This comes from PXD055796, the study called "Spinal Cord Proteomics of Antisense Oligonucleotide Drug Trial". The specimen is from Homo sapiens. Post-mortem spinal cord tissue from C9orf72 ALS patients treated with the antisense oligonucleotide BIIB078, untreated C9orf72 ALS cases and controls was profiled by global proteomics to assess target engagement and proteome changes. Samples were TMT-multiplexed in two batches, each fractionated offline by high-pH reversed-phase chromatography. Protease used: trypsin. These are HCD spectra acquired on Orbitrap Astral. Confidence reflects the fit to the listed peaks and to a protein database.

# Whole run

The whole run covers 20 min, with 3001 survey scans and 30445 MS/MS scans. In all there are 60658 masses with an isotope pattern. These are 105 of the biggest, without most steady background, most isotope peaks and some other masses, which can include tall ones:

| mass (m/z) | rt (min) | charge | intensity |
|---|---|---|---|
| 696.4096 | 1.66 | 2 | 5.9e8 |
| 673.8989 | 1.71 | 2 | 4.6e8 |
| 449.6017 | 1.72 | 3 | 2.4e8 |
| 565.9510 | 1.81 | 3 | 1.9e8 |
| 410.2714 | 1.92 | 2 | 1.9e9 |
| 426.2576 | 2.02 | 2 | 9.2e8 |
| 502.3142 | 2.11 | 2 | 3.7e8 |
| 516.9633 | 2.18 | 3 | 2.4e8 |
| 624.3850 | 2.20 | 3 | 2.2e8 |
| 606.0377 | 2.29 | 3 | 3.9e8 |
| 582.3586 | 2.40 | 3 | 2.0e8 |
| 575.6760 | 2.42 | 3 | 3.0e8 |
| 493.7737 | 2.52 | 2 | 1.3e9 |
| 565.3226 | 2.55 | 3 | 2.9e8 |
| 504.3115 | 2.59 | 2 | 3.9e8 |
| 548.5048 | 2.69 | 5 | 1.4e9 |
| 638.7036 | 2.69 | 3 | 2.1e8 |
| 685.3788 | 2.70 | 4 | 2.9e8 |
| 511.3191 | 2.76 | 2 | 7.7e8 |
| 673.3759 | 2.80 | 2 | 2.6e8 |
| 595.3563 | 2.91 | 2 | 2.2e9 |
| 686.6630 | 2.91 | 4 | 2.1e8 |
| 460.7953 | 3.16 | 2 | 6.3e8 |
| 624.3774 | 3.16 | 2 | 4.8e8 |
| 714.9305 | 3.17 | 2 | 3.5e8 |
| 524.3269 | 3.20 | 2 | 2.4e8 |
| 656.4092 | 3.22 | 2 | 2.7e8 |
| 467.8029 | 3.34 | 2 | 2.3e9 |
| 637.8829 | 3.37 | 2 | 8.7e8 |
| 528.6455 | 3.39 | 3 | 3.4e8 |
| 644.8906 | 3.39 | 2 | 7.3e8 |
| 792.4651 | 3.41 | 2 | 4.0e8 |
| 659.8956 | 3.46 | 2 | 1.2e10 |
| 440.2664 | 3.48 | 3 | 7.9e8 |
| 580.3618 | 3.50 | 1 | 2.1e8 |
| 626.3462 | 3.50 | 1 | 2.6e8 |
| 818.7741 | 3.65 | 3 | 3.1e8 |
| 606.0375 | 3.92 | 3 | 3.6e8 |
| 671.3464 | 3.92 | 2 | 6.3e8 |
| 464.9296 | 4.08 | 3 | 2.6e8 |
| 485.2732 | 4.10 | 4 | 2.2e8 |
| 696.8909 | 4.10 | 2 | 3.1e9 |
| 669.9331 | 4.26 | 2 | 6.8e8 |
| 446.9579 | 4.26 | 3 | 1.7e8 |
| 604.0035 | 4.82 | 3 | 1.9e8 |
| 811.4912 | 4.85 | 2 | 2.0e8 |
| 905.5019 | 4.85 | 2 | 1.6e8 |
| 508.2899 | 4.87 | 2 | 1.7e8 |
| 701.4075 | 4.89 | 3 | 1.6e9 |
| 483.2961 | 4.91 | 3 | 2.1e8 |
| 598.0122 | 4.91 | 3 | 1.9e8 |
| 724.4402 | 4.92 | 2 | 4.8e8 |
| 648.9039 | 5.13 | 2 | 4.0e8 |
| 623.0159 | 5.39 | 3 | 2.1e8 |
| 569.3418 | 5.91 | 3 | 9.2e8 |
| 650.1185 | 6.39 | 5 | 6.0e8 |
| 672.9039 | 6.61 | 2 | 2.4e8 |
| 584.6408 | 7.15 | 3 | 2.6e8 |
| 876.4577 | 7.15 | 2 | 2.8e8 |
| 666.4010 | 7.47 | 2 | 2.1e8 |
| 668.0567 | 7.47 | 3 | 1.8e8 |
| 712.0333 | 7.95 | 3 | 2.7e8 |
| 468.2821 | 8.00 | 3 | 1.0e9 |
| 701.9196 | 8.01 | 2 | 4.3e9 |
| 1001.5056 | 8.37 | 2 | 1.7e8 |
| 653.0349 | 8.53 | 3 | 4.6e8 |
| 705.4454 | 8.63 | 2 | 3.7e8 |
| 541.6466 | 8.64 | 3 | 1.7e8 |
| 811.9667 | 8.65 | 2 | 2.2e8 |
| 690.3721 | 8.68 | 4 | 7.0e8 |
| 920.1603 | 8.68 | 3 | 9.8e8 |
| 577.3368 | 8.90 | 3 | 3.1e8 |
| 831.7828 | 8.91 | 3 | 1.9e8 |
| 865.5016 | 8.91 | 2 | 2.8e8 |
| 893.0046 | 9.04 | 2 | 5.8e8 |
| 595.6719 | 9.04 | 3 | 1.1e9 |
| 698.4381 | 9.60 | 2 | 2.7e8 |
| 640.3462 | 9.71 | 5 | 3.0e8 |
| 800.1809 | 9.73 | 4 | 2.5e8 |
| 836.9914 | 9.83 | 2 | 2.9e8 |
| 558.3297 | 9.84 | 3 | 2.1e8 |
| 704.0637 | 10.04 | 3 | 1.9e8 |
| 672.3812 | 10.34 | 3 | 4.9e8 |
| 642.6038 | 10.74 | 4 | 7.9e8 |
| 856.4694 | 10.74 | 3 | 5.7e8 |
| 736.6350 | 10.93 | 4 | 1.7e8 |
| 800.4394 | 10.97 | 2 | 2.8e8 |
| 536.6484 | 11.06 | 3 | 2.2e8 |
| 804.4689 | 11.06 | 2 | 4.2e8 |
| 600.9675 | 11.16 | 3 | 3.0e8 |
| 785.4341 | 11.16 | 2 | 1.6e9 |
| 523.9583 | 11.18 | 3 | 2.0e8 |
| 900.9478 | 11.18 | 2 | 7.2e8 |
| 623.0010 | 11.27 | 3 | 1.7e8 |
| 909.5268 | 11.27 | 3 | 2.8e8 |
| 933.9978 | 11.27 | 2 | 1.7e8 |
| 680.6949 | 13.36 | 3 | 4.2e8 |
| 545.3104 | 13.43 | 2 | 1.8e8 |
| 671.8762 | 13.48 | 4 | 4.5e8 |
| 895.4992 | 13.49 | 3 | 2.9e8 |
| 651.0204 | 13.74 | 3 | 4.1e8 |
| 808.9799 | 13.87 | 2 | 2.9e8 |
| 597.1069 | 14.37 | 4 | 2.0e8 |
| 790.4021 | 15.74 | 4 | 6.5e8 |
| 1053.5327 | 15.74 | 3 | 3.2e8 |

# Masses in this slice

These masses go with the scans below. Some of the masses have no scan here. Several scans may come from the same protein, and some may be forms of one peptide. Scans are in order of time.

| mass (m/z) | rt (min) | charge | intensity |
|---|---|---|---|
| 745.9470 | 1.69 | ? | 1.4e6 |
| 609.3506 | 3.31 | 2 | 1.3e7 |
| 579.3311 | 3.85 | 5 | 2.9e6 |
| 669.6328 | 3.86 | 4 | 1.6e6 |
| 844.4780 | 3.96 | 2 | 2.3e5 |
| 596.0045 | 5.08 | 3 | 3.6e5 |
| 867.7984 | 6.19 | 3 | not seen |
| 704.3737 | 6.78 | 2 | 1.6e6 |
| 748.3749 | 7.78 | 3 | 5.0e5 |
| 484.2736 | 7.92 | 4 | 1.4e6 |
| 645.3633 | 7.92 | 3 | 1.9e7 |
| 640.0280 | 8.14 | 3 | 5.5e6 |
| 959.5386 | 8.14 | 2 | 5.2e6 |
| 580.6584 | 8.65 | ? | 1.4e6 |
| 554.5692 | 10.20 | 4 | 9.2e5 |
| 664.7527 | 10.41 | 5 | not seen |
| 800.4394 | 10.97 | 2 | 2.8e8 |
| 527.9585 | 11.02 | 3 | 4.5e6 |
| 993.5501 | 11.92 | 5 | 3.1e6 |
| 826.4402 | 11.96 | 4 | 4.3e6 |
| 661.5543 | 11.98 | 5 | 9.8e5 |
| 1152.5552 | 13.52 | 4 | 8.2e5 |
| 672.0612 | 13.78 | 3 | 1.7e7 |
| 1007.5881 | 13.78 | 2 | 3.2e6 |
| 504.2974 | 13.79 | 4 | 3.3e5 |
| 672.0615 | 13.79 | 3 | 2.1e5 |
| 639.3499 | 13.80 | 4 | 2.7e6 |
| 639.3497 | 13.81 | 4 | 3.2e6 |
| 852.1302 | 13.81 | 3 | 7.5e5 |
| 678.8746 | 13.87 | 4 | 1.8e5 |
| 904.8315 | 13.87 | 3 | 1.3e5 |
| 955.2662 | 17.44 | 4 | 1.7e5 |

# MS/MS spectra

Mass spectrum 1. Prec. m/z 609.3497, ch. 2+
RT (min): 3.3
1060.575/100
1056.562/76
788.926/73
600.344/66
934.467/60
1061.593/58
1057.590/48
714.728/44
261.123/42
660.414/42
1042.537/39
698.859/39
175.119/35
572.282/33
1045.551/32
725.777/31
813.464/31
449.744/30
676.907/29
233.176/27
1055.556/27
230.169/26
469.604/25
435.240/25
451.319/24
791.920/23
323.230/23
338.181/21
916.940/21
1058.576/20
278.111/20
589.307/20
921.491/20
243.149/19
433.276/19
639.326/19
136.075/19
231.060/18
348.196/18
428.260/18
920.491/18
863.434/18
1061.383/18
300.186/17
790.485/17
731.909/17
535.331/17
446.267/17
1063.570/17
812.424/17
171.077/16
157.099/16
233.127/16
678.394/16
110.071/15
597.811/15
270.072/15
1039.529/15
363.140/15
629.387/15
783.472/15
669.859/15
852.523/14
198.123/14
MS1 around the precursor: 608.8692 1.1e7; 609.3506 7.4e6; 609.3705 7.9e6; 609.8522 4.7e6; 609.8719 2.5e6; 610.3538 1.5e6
Best candidate: (+304.21)-GGPLPGPYR
Chance of being right: 90%
Source protein: Carbonic anhydrase 3 (CA3, P07451)
Fragment matches: [(175.119, "y1"), (338.181, "y2"), (435.240, "y3"), (589.307, "y5"), (629.387, "b4"), (783.472, "b6"), (572.282, "y5-NH3"), (600.344, "parent-H2O^2"), (136.075, "Y immonium")]

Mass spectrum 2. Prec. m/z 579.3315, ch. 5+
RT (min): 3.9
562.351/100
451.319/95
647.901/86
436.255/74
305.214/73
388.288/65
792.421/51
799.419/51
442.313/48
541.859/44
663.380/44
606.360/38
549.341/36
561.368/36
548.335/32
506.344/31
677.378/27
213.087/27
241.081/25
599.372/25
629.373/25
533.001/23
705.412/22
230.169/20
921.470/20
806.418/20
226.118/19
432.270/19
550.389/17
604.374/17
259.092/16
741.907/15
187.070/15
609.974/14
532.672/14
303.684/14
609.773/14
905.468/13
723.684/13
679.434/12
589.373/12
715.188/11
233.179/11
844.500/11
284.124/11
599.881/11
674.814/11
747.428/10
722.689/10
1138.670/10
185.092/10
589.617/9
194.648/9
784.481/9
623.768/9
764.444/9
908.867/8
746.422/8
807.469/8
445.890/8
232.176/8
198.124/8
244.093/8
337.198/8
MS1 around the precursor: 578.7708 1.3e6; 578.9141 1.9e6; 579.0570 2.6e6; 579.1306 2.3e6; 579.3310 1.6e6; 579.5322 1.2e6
Best candidate: (+304.21)-MLGGEEEK(+304.21)DPDAQK(+304.21)K(+304.21) as its M+1 isotope
Chance of being right: 99%
Source protein: Complexin-2 (CPLX2, Q6PUV4)
Fragment matches: [(451.319, "y1"), (442.313, "y2^2"), (506.344, "y3^2"), (541.859, "y4^2"), (599.372, "y5^2"), (647.901, "y6^2"), (432.270, "y6^3"), (705.412, "y7^2"), (436.255, "b1"), (549.341, "b2"), (606.360, "b3"), (663.380, "b4"), (792.421, "b5"), (921.470, "b6"), (741.907, "b8^2"), (799.419, "b9^2"), (905.468, "b11^2"), (185.092, "internal DP-CO"), (187.070, "internal GE"), (213.087, "internal DP"), (241.081, "internal EE-H2O"), (244.093, "internal GGE"), (259.092, "internal EE"), (284.124, "internal PDA"), (548.335, "internal K(+304.21)D"), (561.368, "internal QK(+304.21)"), (562.351, "internal EK(+304.21)"), (677.378, "internal EK(+304.21)D"), (747.428, "internal DAQK(+304.21)"), (806.418, "internal EEK(+304.21)D"), (305.214, "whole tag")]

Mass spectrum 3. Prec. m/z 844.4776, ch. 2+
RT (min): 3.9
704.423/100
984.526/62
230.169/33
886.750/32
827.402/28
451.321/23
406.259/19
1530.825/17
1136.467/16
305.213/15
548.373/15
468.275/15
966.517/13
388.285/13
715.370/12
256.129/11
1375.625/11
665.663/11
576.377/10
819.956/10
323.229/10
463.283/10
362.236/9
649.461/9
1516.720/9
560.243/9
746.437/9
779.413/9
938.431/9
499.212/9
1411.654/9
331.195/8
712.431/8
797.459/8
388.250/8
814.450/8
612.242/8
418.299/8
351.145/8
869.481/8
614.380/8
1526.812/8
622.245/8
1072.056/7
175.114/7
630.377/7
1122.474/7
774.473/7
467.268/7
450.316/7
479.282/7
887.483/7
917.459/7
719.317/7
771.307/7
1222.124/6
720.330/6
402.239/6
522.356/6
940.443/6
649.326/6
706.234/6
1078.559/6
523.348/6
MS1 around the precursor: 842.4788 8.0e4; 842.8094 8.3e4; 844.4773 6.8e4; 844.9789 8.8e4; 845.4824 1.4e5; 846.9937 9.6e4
Best candidate: (+304.21)-TGLQPGTDYK(+304.21)
Chance of being right: 99%
Source protein: Fibronectin (FN1, P02751)
Fragment matches: [(451.321, "y1"), (614.380, "y2"), (887.483, "y5"), (984.526, "y6"), (406.259, "b1"), (463.283, "b2"), (576.377, "b3"), (704.423, "b4"), (869.481, "y5-H2O"), (966.517, "y6-H2O"), (548.373, "a3"), (256.129, "internal PGT"), (305.213, "whole tag")]

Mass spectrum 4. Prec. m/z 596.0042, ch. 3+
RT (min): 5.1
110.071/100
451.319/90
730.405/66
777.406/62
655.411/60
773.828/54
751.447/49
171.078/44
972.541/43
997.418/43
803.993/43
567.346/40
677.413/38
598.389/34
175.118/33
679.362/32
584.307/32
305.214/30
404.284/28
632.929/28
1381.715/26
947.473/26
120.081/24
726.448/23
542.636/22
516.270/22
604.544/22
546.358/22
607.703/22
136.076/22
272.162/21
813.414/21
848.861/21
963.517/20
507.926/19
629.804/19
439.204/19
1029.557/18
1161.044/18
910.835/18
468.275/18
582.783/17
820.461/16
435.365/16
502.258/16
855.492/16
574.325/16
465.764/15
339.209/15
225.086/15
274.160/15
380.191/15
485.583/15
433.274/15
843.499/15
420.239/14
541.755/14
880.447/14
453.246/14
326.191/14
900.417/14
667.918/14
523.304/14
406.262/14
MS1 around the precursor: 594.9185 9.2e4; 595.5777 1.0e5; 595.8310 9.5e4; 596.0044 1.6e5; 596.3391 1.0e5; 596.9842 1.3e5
Best candidate: (+304.21)-VYYLEHPEK(+304.21)
Chance of being right: 99%
Source protein: Hyaluronan and proteoglycan link protein 3 (HAPLN3, Q96S86)
Fragment matches: [(451.319, "y1"), (677.413, "y3"), (339.209, "y3^2"), (404.284, "b1"), (567.346, "b2"), (730.405, "b3"), (843.499, "b4"), (972.541, "b5"), (380.191, "internal LEH"), (110.071, "H immonium"), (136.076, "Y immonium"), (305.214, "whole tag")]

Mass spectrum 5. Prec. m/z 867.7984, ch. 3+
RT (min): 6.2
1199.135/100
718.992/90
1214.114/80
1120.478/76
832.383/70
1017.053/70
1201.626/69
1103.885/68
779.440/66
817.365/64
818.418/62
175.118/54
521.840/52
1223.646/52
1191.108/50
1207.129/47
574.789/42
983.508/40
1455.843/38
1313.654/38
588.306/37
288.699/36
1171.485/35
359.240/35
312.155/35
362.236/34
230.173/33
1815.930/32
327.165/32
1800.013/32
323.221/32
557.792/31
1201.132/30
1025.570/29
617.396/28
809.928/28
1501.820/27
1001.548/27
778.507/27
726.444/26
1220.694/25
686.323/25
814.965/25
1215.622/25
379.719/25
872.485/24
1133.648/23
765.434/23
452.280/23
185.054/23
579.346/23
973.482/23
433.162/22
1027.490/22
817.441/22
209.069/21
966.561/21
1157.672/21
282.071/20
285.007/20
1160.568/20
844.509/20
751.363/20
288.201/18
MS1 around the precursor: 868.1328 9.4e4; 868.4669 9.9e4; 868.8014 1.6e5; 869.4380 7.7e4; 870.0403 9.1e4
Best candidate: (+304.21)-SK(+304.21)FADLSEAANRN(+0.98)NDALR
Chance of being right: 80%
Source protein: Vimentin (VIM, P08670), if the peptide is right
Fragment matches: [(175.118, "y1"), (288.201, "y2"), (359.240, "y3"), (588.306, "y5"), (973.482, "y8"), (521.840, "b4^2"), (1157.672, "b5"), (579.346, "b5^2"), (779.440, "b9^2"), (814.965, "b10^2"), (686.323, "y6-NH3"), (1027.490, "y9-NH3")]

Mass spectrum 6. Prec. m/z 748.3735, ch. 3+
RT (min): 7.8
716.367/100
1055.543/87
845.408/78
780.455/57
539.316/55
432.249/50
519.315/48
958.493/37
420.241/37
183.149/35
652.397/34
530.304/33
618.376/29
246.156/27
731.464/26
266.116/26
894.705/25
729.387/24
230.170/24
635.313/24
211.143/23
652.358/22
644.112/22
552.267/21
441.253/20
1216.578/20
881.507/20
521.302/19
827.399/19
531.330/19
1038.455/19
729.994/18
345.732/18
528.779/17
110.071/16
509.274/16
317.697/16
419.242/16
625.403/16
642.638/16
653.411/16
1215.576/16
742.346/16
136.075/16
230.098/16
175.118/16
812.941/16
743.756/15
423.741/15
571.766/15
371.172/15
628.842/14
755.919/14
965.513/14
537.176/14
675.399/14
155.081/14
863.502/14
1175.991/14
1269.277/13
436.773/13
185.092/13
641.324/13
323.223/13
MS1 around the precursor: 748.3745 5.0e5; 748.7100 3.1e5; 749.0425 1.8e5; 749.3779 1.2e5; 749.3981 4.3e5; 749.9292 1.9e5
Best candidate: (+304.21)-FSIQTM(+15.99)C(+57.02)PIEGEGNIAR
Chance of being right: 99%
Source protein: Aminoacyl tRNA synthase complex-interacting multifunctional protein 2 (AIMP2, Q13155)
Fragment matches: [(175.118, "y1"), (246.156, "y2"), (530.304, "y5"), (716.367, "y7"), (845.408, "y8"), (958.493, "y9"), (1055.543, "y10"), (1215.576, "y11"), (539.316, "b2"), (652.397, "b3"), (780.455, "b4"), (881.507, "b5"), (827.399, "y8-H2O"), (521.302, "b2-H2O"), (371.172, "internal C(+57.02)PI"), (537.176, "internal QTM(+15.99)C(+57.02)"), (1216.578, "y11 13C")]

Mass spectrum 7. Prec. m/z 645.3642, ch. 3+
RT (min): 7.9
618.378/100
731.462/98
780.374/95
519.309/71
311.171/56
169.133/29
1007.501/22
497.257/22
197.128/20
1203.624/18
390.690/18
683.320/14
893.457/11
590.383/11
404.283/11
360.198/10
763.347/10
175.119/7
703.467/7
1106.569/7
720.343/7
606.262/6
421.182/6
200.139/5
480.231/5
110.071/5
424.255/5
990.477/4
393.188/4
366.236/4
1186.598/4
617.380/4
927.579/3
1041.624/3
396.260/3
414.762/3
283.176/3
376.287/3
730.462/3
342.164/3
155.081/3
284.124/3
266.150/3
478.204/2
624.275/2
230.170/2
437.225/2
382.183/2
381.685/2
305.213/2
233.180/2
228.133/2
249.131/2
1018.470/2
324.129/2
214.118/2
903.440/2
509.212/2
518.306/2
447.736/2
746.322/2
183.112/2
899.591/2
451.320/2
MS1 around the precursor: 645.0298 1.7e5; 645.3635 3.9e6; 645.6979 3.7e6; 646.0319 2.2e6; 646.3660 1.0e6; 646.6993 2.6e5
Best candidate: (+304.21)-VDVIPVNLPGEHGQR
Chance of being right: 99%
Source protein: Fibronectin (FN1, P02751)
Fragment matches: [(175.119, "y1"), (360.198, "y3"), (497.257, "y4"), (249.131, "y4^2"), (683.320, "y6"), (342.164, "y6^2"), (780.374, "y7"), (390.690, "y7^2"), (893.457, "y8"), (1007.501, "y9"), (1106.569, "y10"), (1203.624, "y11"), (404.283, "b1"), (519.309, "b2"), (618.378, "b3"), (731.462, "b4"), (927.579, "b6"), (1041.624, "b7"), (480.231, "y4-NH3"), (763.347, "y7-NH3"), (381.685, "y7-H2O^2"), (990.477, "y9-NH3"), (1186.598, "y11-NH3"), (376.287, "a1"), (590.383, "a3"), (703.467, "a4"), (899.591, "a6"), (155.081, "internal PG"), (169.133, "internal PV-CO"), (197.128, "internal PV"), (200.139, "internal NL-CO"), (214.118, "internal VN"), (228.133, "internal NL"), (284.124, "internal PGE"), (311.171, "internal PVN"), (324.129, "internal GEH"), (421.182, "internal PGEH"), (424.255, "internal IPVN"), (478.204, "internal PGEHG"), (606.262, "internal PGEHGQ"), (110.071, "H immonium"), (305.213, "whole tag")]

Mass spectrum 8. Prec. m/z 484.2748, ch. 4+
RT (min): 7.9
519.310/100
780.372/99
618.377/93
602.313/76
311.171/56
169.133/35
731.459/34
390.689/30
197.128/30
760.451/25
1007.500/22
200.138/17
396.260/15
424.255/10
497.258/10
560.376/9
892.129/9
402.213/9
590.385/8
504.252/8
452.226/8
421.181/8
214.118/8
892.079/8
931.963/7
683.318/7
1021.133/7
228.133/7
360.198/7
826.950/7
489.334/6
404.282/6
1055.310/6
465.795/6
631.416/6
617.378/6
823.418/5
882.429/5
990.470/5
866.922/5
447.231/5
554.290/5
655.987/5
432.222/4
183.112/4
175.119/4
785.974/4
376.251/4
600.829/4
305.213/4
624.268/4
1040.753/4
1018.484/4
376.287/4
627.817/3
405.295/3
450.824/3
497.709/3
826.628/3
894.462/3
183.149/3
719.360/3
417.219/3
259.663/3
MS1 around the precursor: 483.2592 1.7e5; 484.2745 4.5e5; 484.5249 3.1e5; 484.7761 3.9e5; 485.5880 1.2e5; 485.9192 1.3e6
Same neutral mass as scan 7, in a different charge state and at about the same time. Shared peaks include that scan's b4, y1, y3, y4, y6, y7, y7^2 and y9.
Best candidate: (+304.21)-VDVIPVNLPGEHGQR
Chance of being right: 99%
Source protein: Fibronectin (FN1, P02751)
Fragment matches: [(175.119, "y1"), (360.198, "y3"), (497.258, "y4"), (683.318, "y6"), (780.372, "y7"), (390.689, "y7^2"), (447.231, "y8^2"), (1007.500, "y9"), (504.252, "y9^2"), (602.313, "y11^2"), (404.282, "b1"), (519.310, "b2"), (618.377, "b3"), (731.459, "b4"), (990.470, "y9-NH3"), (376.287, "a1"), (590.385, "a3"), (169.133, "internal PV-CO"), (197.128, "internal PV"), (200.138, "internal NL-CO"), (214.118, "internal VN"), (228.133, "internal NL"), (311.171, "internal PVN"), (421.181, "internal PGEH"), (424.255, "internal IPVN"), (305.213, "whole tag")]

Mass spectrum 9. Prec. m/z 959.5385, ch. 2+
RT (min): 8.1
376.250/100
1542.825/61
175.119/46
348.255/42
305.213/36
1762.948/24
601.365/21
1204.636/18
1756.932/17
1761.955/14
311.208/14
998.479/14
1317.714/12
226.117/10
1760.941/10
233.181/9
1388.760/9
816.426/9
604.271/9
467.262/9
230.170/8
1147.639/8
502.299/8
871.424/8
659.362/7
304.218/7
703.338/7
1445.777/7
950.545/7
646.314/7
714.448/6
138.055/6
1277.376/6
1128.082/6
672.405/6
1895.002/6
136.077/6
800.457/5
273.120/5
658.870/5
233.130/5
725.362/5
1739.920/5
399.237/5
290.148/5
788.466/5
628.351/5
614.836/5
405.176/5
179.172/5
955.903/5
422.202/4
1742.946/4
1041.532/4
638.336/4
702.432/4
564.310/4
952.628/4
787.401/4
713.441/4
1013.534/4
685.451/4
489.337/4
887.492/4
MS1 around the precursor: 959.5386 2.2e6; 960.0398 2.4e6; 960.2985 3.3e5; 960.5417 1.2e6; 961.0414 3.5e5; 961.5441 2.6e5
Best candidate: (+304.21)-APGAIGPYSQAVLVDR
Chance of being right: 99%
Source protein: 2-iminobutanoate/2-iminopropanoate deaminase (RIDA, P52758)
Fragment matches: [(175.119, "y1"), (290.148, "y2"), (502.299, "y4"), (672.405, "y6"), (800.457, "y7"), (887.492, "y8"), (1204.636, "y11"), (659.362, "y12^2"), (1388.760, "y13"), (1445.777, "y14"), (1542.825, "y15"), (376.250, "b1"), (601.365, "b4"), (714.448, "b5"), (1317.714, "b11"), (273.120, "y2-NH3"), (348.255, "a1"), (950.545, "parent-H2O^2"), (226.117, "internal PGA"), (405.176, "internal GPYS"), (136.077, "Y immonium"), (305.213, "whole tag")]

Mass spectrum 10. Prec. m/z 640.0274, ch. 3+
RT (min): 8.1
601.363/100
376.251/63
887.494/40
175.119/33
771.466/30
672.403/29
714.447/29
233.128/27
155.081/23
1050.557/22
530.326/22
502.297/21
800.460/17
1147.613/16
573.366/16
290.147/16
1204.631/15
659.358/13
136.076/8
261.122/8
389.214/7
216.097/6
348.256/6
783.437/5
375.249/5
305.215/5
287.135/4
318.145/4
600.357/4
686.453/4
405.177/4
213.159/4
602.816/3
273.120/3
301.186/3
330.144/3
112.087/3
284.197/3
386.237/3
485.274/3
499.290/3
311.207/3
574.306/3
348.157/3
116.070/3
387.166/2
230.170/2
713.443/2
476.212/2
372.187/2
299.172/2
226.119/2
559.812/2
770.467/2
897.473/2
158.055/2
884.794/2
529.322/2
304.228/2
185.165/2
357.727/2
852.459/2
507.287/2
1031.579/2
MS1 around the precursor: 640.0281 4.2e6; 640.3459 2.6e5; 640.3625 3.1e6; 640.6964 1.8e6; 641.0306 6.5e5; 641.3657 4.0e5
Same neutral mass as scan 9, in a different charge state and at about the same time. Shared peaks include scan 9's y1, y2, y4, y6, y7, y8, y11 and y12^2.
Best candidate: (+304.21)-APGAIGPYSQAVLVDR
Chance of being right: 99%
Source protein: 2-iminobutanoate/2-iminopropanoate deaminase (RIDA, P52758)
Fragment matches: [(175.119, "y1"), (290.147, "y2"), (389.214, "y3"), (502.297, "y4"), (301.186, "y5^2"), (672.403, "y6"), (800.460, "y7"), (887.494, "y8"), (1050.557, "y9"), (1147.613, "y10"), (574.306, "y10^2"), (1204.631, "y11"), (602.816, "y11^2"), (659.358, "y12^2"), (376.251, "b1"), (530.326, "b3"), (601.363, "b4"), (714.447, "b5"), (771.466, "b6"), (1031.579, "b8"), (273.120, "y2-NH3"), (372.187, "y3-NH3"), (485.274, "y4-NH3"), (783.437, "y7-NH3"), (348.256, "a1"), (573.366, "a4"), (686.453, "a5"), (155.081, "internal PG"), (185.165, "internal VL-CO"), (213.159, "internal VL"), (216.097, "internal SQ"), (226.119, "internal PGA"), (233.128, "internal PY-CO"), (261.122, "internal PY"), (284.197, "internal AVL"), (287.135, "internal SQA"), (299.172, "internal QAV"), (318.145, "internal GPY"), (330.144, "internal PYS-H2O"), (348.157, "internal PYS"), (405.177, "internal GPYS"), (476.212, "internal PYSQ"), (112.087, "R-NH3 immonium"), (136.076, "Y immonium"), (305.215, "whole tag")]

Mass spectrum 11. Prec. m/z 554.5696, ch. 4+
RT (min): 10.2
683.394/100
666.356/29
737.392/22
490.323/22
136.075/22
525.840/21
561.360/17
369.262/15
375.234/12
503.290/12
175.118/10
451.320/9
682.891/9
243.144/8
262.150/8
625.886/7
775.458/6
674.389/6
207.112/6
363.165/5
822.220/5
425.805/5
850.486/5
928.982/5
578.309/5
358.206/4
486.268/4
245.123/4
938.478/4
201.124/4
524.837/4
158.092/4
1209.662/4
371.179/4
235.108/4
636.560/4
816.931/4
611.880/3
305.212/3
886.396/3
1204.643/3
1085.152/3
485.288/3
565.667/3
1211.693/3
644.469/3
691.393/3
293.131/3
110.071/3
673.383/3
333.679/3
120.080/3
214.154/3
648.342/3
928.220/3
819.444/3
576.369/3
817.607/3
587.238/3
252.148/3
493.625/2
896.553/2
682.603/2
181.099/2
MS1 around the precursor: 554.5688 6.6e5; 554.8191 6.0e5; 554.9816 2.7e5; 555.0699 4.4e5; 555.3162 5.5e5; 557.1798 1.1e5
Best candidate: (+304.21)-K(+304.21)LEAAEDIAYQLSR
Chance of being right: 99%
Source protein: Prohibitin 1 (PHB1, P35232)
Fragment matches: [(175.118, "y1"), (262.150, "y2"), (375.234, "y3"), (503.290, "y4"), (252.148, "y4^2"), (666.356, "y5"), (333.679, "y5^2"), (737.392, "y6"), (850.486, "y7"), (369.262, "b1^2"), (425.805, "b2^2"), (490.323, "b3^2"), (525.840, "b4^2"), (561.360, "b5^2"), (625.886, "b6^2"), (683.394, "b7^2"), (775.458, "b9^2"), (158.092, "y1-NH3"), (245.123, "y2-NH3"), (358.206, "y3-NH3"), (485.288, "y4-H2O"), (486.268, "y4-NH3"), (243.144, "y4-H2O^2"), (648.342, "y5-H2O"), (674.389, "b7-H2O^2"), (201.124, "internal LS"), (207.112, "internal AY-CO"), (235.108, "internal AY"), (363.165, "internal AYQ"), (136.075, "Y immonium"), (305.212, "whole tag")]

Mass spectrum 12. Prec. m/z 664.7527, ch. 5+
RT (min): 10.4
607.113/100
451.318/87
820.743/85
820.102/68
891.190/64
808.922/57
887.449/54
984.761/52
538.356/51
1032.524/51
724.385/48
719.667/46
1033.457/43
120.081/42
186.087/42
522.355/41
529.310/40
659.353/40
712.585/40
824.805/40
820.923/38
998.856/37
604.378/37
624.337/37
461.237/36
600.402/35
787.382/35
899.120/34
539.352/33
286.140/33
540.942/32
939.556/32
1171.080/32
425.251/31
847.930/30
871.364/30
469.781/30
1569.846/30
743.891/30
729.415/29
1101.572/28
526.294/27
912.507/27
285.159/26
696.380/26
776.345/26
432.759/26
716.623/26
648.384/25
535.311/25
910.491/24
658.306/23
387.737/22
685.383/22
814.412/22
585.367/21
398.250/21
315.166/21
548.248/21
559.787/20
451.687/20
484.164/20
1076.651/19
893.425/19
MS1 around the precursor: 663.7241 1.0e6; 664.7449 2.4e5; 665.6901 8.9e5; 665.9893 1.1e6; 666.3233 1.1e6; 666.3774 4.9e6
Best candidate: (+304.21)-TIYISGQIGM(+15.99)DPSSGQLVSGGVAEEAK(+304.21) as its M+1 isotope
Chance of being right: 55%
Source protein: 2-iminobutanoate/2-iminopropanoate deaminase (RIDA, P52758), if the peptide is right
Fragment matches: [(451.318, "y1"), (522.355, "y2"), (910.491, "y16^2"), (939.556, "b6"), (1032.524, "y18-H2O^2")]

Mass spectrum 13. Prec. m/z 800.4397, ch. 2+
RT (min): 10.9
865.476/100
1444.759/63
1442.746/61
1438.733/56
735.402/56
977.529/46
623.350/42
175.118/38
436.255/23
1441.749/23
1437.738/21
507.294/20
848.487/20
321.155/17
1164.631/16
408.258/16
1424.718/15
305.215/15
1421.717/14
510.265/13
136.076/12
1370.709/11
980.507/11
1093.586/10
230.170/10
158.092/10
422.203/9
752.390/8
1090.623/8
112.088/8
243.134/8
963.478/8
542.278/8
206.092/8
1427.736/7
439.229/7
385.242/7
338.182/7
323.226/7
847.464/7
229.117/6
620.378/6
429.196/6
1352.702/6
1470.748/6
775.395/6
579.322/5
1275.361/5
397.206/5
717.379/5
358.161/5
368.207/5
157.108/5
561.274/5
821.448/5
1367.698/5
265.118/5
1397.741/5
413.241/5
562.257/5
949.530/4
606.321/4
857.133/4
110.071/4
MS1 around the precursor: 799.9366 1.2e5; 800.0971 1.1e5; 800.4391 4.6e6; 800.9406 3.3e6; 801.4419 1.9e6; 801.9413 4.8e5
Best candidate: (+304.21)-MALDIEIATYR
Chance of being right: 99%
Source protein: Vimentin (VIM, P08670) (or a close relative)
Fragment matches: [(175.118, "y1"), (338.182, "y2"), (439.229, "y3"), (510.265, "y4"), (623.350, "y5"), (752.390, "y6"), (865.476, "y7"), (980.507, "y8"), (1093.586, "y9"), (1164.631, "y10"), (436.255, "b1"), (507.294, "b2"), (620.378, "b3"), (735.402, "b4"), (848.487, "b5"), (977.529, "b6"), (1090.623, "b7"), (157.108, "y1-H2O"), (158.092, "y1-NH3"), (321.155, "y2-NH3"), (422.203, "y3-NH3"), (606.321, "y5-NH3"), (847.464, "y7-H2O"), (963.478, "y8-NH3"), (408.258, "a1"), (949.530, "a6"), (229.117, "internal LD"), (243.134, "internal IE"), (265.118, "internal TY"), (358.161, "internal DIE"), (413.241, "internal ALDI"), (112.088, "R-NH3 immonium"), (136.076, "Y immonium"), (305.215, "whole tag")]

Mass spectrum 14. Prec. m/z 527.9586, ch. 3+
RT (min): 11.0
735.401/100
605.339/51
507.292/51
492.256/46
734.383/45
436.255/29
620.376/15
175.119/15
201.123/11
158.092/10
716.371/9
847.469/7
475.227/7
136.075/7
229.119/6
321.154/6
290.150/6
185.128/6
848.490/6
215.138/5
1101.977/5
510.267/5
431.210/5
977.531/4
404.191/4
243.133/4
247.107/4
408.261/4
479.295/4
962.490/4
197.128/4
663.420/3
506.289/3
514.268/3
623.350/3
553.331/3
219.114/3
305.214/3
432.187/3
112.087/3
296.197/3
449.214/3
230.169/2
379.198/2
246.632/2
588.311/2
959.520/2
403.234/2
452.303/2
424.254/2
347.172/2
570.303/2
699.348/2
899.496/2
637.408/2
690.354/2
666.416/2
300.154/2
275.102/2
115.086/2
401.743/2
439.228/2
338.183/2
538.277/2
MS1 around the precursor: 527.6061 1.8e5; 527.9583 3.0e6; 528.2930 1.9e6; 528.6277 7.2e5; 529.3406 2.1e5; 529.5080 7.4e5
Best candidate: unknown

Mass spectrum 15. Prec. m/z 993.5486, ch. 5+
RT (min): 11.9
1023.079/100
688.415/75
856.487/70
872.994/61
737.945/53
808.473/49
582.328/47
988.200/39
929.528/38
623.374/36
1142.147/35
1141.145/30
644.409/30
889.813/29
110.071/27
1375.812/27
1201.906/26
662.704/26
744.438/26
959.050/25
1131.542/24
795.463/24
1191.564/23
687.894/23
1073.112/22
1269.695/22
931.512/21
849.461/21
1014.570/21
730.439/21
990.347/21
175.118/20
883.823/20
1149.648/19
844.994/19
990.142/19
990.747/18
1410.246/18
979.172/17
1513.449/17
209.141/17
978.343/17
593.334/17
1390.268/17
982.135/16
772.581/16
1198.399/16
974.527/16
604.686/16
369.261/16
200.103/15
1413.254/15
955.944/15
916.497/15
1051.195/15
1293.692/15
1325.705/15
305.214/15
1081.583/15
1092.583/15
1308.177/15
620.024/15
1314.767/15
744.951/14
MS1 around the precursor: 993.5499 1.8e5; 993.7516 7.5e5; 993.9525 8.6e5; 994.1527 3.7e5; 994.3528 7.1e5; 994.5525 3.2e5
Best candidate: (+304.21)-K(+304.21)LHEEEIQELQAQIQEQHVQIDVDVSK(+304.21)PDLTAALR
Chance of being right: 99%
Source protein: Vimentin (VIM, P08670)
Fragment matches: [(175.118, "y1"), (644.409, "y6"), (856.487, "y8"), (1375.812, "y10"), (688.415, "y10^2"), (737.945, "y11^2"), (795.463, "y12^2"), (844.994, "y13^2"), (959.050, "y15^2"), (1023.079, "y16^2"), (1141.145, "y18^2"), (1269.695, "y20^2"), (1390.268, "y22^2"), (369.261, "b1^2"), (623.374, "b5^2"), (687.894, "b6^2"), (744.438, "b7^2"), (808.473, "b8^2"), (872.994, "b9^2"), (582.328, "b9^3"), (929.528, "b10^2"), (620.024, "b10^3"), (662.704, "b11^3"), (1149.648, "b14^2"), (1092.583, "b22^3"), (1014.570, "y16-NH3^2"), (990.142, "parent-NH3^5"), (200.103, "internal QA"), (110.071, "H immonium"), (305.214, "whole tag"), (990.347, "parent-NH3^5 13C")]

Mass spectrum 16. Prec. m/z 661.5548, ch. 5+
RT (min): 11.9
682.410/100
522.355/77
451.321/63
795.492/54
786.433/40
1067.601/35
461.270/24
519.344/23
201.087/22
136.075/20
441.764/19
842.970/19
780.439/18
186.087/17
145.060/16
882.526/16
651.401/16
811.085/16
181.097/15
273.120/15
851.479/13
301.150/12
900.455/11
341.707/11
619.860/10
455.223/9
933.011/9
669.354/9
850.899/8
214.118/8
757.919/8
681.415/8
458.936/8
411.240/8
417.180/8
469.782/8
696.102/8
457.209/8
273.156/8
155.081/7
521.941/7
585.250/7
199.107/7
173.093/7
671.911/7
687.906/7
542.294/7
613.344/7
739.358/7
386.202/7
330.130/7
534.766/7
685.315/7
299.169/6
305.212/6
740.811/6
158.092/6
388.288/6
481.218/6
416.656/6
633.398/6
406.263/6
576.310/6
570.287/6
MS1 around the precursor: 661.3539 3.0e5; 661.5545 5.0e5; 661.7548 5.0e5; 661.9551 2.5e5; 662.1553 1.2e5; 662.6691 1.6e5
Best candidate: (+304.21)-TIYISGQIGMDPSSGQLVSGGVAEEAK(+304.21) as its M+1 isotope
Chance of being right: 90%
Source protein: 2-iminobutanoate/2-iminopropanoate deaminase (RIDA, P52758)
Fragment matches: [(451.321, "y1"), (522.355, "y2"), (651.401, "y3"), (780.439, "y4"), (851.479, "y5"), (576.310, "y9^2"), (406.263, "b1"), (519.344, "b2"), (682.410, "b3"), (795.492, "b4"), (882.526, "b5"), (1067.601, "b7"), (633.398, "y3-H2O"), (145.060, "internal SG"), (158.092, "internal GQ-CO"), (173.093, "internal AE-CO"), (186.087, "internal GQ"), (201.087, "internal AE"), (214.118, "internal GGV"), (273.120, "internal SGQ"), (299.169, "internal GQI"), (301.150, "internal VSGG"), (330.130, "internal AEE"), (386.202, "internal ISGQ"), (417.180, "internal IGMD"), (570.287, "internal PSSGQL"), (136.075, "Y immonium"), (305.212, "whole tag")]

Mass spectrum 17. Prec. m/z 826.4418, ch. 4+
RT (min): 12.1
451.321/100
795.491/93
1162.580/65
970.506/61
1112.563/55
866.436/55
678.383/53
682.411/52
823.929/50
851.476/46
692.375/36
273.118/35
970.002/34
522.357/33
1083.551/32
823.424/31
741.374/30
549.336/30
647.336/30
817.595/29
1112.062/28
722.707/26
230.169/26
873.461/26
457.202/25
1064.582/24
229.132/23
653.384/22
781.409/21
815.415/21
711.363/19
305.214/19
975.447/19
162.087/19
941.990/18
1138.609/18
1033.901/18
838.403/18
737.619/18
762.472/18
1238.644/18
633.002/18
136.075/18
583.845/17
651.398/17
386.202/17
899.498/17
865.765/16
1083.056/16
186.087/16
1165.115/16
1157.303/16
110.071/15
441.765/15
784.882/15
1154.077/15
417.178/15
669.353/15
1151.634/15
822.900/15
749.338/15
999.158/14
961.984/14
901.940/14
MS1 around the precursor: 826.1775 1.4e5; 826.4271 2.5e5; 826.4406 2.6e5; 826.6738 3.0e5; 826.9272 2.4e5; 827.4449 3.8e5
Best candidate: (+304.21)-TIYISGQIGMDPSSGQLVSGGVAEEAK(+304.21)
Chance of being right: 90%
Source protein: 2-iminobutanoate/2-iminopropanoate deaminase (RIDA, P52758)
Fragment matches: [(451.321, "y1"), (522.357, "y2"), (651.398, "y3"), (851.476, "y5"), (1064.582, "y8"), (1151.634, "y9"), (682.411, "b3"), (795.491, "b4"), (273.118, "internal SGQ"), (386.202, "internal ISGQ"), (417.178, "internal IGMD"), (457.202, "internal PSSGQ"), (136.075, "Y immonium"), (305.214, "whole tag")]

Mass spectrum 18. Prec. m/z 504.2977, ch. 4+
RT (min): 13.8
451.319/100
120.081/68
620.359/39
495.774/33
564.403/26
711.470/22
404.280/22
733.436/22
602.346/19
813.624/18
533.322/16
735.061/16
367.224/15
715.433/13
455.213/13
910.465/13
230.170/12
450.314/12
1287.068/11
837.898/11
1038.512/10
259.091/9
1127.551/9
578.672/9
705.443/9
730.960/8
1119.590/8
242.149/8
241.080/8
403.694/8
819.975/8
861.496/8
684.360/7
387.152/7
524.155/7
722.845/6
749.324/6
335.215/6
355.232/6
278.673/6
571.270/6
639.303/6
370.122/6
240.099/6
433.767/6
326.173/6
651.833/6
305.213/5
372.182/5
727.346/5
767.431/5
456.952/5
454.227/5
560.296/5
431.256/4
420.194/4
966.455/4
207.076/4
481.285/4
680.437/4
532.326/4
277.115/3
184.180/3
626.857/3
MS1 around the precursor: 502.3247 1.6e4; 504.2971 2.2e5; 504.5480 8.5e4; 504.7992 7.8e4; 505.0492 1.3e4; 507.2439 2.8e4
Best candidate: (+304.21)-VESLQEEIAFLK(+304.21)
Chance of being right: 99%
Source protein: Vimentin (VIM, P08670)
Fragment matches: [(451.319, "y1"), (564.403, "y2"), (711.470, "y3"), (404.280, "b1"), (533.322, "b2"), (620.359, "b3"), (733.436, "b4"), (861.496, "b5"), (1119.590, "b7"), (602.346, "b3-H2O"), (715.433, "b4-H2O"), (705.443, "a4"), (241.080, "internal EE-H2O"), (242.149, "internal LQ"), (259.091, "internal EE"), (387.152, "internal QEE"), (120.081, "F immonium"), (305.213, "whole tag")]

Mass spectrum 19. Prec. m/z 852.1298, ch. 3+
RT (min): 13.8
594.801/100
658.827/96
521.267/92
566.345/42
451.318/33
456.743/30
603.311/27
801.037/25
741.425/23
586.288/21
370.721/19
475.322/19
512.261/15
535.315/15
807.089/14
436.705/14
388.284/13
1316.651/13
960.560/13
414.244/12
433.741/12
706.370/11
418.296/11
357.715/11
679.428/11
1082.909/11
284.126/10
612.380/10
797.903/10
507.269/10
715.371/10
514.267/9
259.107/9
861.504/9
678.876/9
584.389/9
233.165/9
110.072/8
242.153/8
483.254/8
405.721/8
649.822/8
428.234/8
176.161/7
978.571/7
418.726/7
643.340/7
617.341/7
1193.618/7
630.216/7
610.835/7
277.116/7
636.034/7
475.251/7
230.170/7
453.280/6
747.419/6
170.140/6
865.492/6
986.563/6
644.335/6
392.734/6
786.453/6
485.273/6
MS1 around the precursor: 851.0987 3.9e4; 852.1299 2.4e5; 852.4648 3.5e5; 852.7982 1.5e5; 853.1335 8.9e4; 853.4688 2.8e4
Best candidate: (+304.21)-IGHENGEFQIFLDALDK(+304.21)
Chance of being right: 99%
Source protein: Carbonic anhydrase 3 (CA3, P07451)
Fragment matches: [(451.318, "y1"), (566.345, "y2"), (679.428, "y3"), (865.492, "y5"), (978.571, "y6"), (418.296, "b1"), (475.322, "b2"), (612.380, "b3"), (741.425, "b4"), (428.234, "b5^2"), (456.743, "b6^2"), (521.267, "b7^2"), (594.801, "b8^2"), (1316.651, "b9"), (658.827, "b9^2"), (715.371, "b10^2"), (960.560, "y6-H2O"), (512.261, "b7-H2O^2"), (586.288, "b8-NH3^2"), (649.822, "b9-H2O^2"), (706.370, "b10-H2O^2"), (259.107, "internal EF-H2O"), (277.116, "internal EF"), (110.072, "H immonium")]

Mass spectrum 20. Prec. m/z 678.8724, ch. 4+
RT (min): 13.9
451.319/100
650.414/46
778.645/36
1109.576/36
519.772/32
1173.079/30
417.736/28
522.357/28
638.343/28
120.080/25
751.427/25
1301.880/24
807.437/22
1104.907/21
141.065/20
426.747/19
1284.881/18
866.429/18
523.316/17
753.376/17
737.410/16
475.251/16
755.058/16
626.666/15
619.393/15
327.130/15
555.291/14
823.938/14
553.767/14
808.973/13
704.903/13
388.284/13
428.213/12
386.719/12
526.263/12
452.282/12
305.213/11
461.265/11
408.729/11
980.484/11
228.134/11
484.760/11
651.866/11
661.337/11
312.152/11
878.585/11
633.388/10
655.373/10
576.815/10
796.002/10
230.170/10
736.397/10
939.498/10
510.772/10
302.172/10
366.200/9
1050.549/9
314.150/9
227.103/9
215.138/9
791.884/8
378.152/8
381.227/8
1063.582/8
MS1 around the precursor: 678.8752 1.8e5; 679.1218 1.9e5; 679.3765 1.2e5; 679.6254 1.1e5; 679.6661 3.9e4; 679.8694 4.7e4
Best candidate: (+304.21)-FADLSEAANRNNDALRQAK(+304.21)
Chance of being right: 90%
Source protein: Vimentin (VIM, P08670)
Fragment matches: [(451.319, "y1"), (522.357, "y2"), (650.414, "y3"), (452.282, "b1"), (523.316, "b2"), (638.343, "b3"), (751.427, "b4"), (1109.576, "b8"), (633.388, "y3-NH3"), (120.080, "F immonium"), (305.213, "whole tag")]

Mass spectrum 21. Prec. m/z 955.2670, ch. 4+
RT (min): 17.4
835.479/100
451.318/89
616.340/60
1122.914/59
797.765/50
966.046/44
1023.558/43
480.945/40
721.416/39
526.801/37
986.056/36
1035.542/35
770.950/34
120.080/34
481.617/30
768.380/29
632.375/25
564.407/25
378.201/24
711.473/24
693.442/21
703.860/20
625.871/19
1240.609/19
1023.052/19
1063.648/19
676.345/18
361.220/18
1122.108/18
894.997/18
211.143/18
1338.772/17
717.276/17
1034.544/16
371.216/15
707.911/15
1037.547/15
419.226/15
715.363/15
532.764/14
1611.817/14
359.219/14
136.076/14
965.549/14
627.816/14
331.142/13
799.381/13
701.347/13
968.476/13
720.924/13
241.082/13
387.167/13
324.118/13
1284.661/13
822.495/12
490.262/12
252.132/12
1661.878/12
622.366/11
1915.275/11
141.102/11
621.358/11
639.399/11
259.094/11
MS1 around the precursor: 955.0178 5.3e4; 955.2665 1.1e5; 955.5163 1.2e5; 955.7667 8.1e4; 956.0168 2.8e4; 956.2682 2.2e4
Best candidate: (+304.21)-EDSYK(+304.21)PIVEFIDAQFEAYLQEELK(+304.21) as its M+1 isotope
Chance of being right: 99%
Source protein: Septin-6 (SEPTIN6, Q14141)
Fragment matches: [(451.318, "y1"), (564.407, "y2"), (693.442, "y3"), (822.495, "y4"), (1063.648, "y6"), (799.381, "b4"), (616.340, "b5^2"), (721.416, "b7^2"), (770.950, "b8^2"), (835.479, "b9^2"), (965.549, "b11^2"), (1023.052, "b12^2"), (1284.661, "y19-H2O^2"), (120.080, "F immonium"), (136.076, "Y immonium"), (966.046, "b11^2 13C"), (1023.558, "b12^2 13C")]

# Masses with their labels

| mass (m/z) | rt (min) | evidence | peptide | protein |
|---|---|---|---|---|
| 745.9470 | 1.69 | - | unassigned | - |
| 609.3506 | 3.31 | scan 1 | (+304.21)-GGPLPGPYR | CA3 |
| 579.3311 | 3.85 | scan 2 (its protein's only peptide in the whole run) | (+304.21)-MLGGEEEK(+304.21)DPDAQK(+304.21)K(+304.21) as its M+1 isotope | CPLX2 (rests on one peptide) |
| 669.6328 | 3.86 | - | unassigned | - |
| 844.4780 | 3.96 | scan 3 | (+304.21)-TGLQPGTDYK(+304.21) | FN1 |
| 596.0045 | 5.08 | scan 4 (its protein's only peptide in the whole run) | (+304.21)-VYYLEHPEK(+304.21) | HAPLN3 (rests on one peptide) |
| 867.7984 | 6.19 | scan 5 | (+304.21)-SK(+304.21)FADLSEAANRN(+0.98)NDALR (uncertain) | VIM, if the peptide is right |
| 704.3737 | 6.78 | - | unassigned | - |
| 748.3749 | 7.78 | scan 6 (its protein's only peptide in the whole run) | (+304.21)-FSIQTM(+15.99)C(+57.02)PIEGEGNIAR | AIMP2 (rests on one peptide) |
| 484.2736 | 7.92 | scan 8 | (+304.21)-VDVIPVNLPGEHGQR | FN1 |
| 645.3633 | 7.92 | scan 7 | (+304.21)-VDVIPVNLPGEHGQR | FN1 |
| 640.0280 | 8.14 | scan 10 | (+304.21)-APGAIGPYSQAVLVDR | RIDA |
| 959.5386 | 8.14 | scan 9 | (+304.21)-APGAIGPYSQAVLVDR | RIDA |
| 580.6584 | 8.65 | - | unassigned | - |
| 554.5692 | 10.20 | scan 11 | (+304.21)-K(+304.21)LEAAEDIAYQLSR | PHB1 |
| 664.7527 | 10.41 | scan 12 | (+304.21)-TIYISGQIGM(+15.99)DPSSGQLVSGGVAEEAK(+304.21) as its M+1 isotope (uncertain) | RIDA, if the peptide is right |
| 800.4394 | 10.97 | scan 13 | (+304.21)-MALDIEIATYR | VIM (or a close relative) |
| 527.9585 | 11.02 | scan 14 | unassigned | - |
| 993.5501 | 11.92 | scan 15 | (+304.21)-K(+304.21)LHEEEIQELQAQIQEQHVQIDVDVSK(+304.21)PDLTAALR | VIM |
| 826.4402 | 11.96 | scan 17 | (+304.21)-TIYISGQIGMDPSSGQLVSGGVAEEAK(+304.21) | RIDA |
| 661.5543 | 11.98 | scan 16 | (+304.21)-TIYISGQIGMDPSSGQLVSGGVAEEAK(+304.21) as its M+1 isotope | RIDA |
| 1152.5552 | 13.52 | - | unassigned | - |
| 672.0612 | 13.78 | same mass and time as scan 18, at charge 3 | (+304.21)-VESLQEEIAFLK(+304.21) | VIM |
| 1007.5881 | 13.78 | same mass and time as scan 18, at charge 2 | (+304.21)-VESLQEEIAFLK(+304.21) | VIM |
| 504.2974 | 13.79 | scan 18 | (+304.21)-VESLQEEIAFLK(+304.21) | VIM |
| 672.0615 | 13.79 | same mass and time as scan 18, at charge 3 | (+304.21)-VESLQEEIAFLK(+304.21) | VIM |
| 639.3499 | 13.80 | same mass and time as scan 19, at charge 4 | (+304.21)-IGHENGEFQIFLDALDK(+304.21) | CA3 |
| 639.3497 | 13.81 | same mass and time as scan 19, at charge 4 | (+304.21)-IGHENGEFQIFLDALDK(+304.21) | CA3 |
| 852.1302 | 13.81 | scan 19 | (+304.21)-IGHENGEFQIFLDALDK(+304.21) | CA3 |
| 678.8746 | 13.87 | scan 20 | (+304.21)-FADLSEAANRNNDALRQAK(+304.21) | VIM |
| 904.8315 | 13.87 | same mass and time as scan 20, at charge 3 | (+304.21)-FADLSEAANRNNDALRQAK(+304.21) | VIM |
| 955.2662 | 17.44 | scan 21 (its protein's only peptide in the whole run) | (+304.21)-EDSYK(+304.21)PIVEFIDAQFEAYLQEELK(+304.21) as its M+1 isotope | SEPTIN6 (rests on one peptide) |

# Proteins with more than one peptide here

- Scans 1 and 19: 2 peptides of Carbonic anhydrase 3 (CA3, P07451). These scans cover residues 81-89 and 149-165 of its 260 residues.
- Scans 3, 7 and 8: 2 peptides of Fibronectin (FN1, P02751). These scans cover residues 939-953 and 1962-1971 of its 2477 residues.
- Scans 9, 10, 16 and 17: 2 peptides of 2-iminobutanoate/2-iminopropanoate deaminase (RIDA, P52758). These scans cover residues 14-56 of its 137 residues. Scan 12 may belong here too.
- Scans 13, 15, 18 and 20: 4 peptides of Vimentin (VIM, P08670). These scans cover residues 224-270, 295-313 and 391-401 of its 466 residues. 1 of the peptides could also come from a close relative. Scan 5 may belong here too.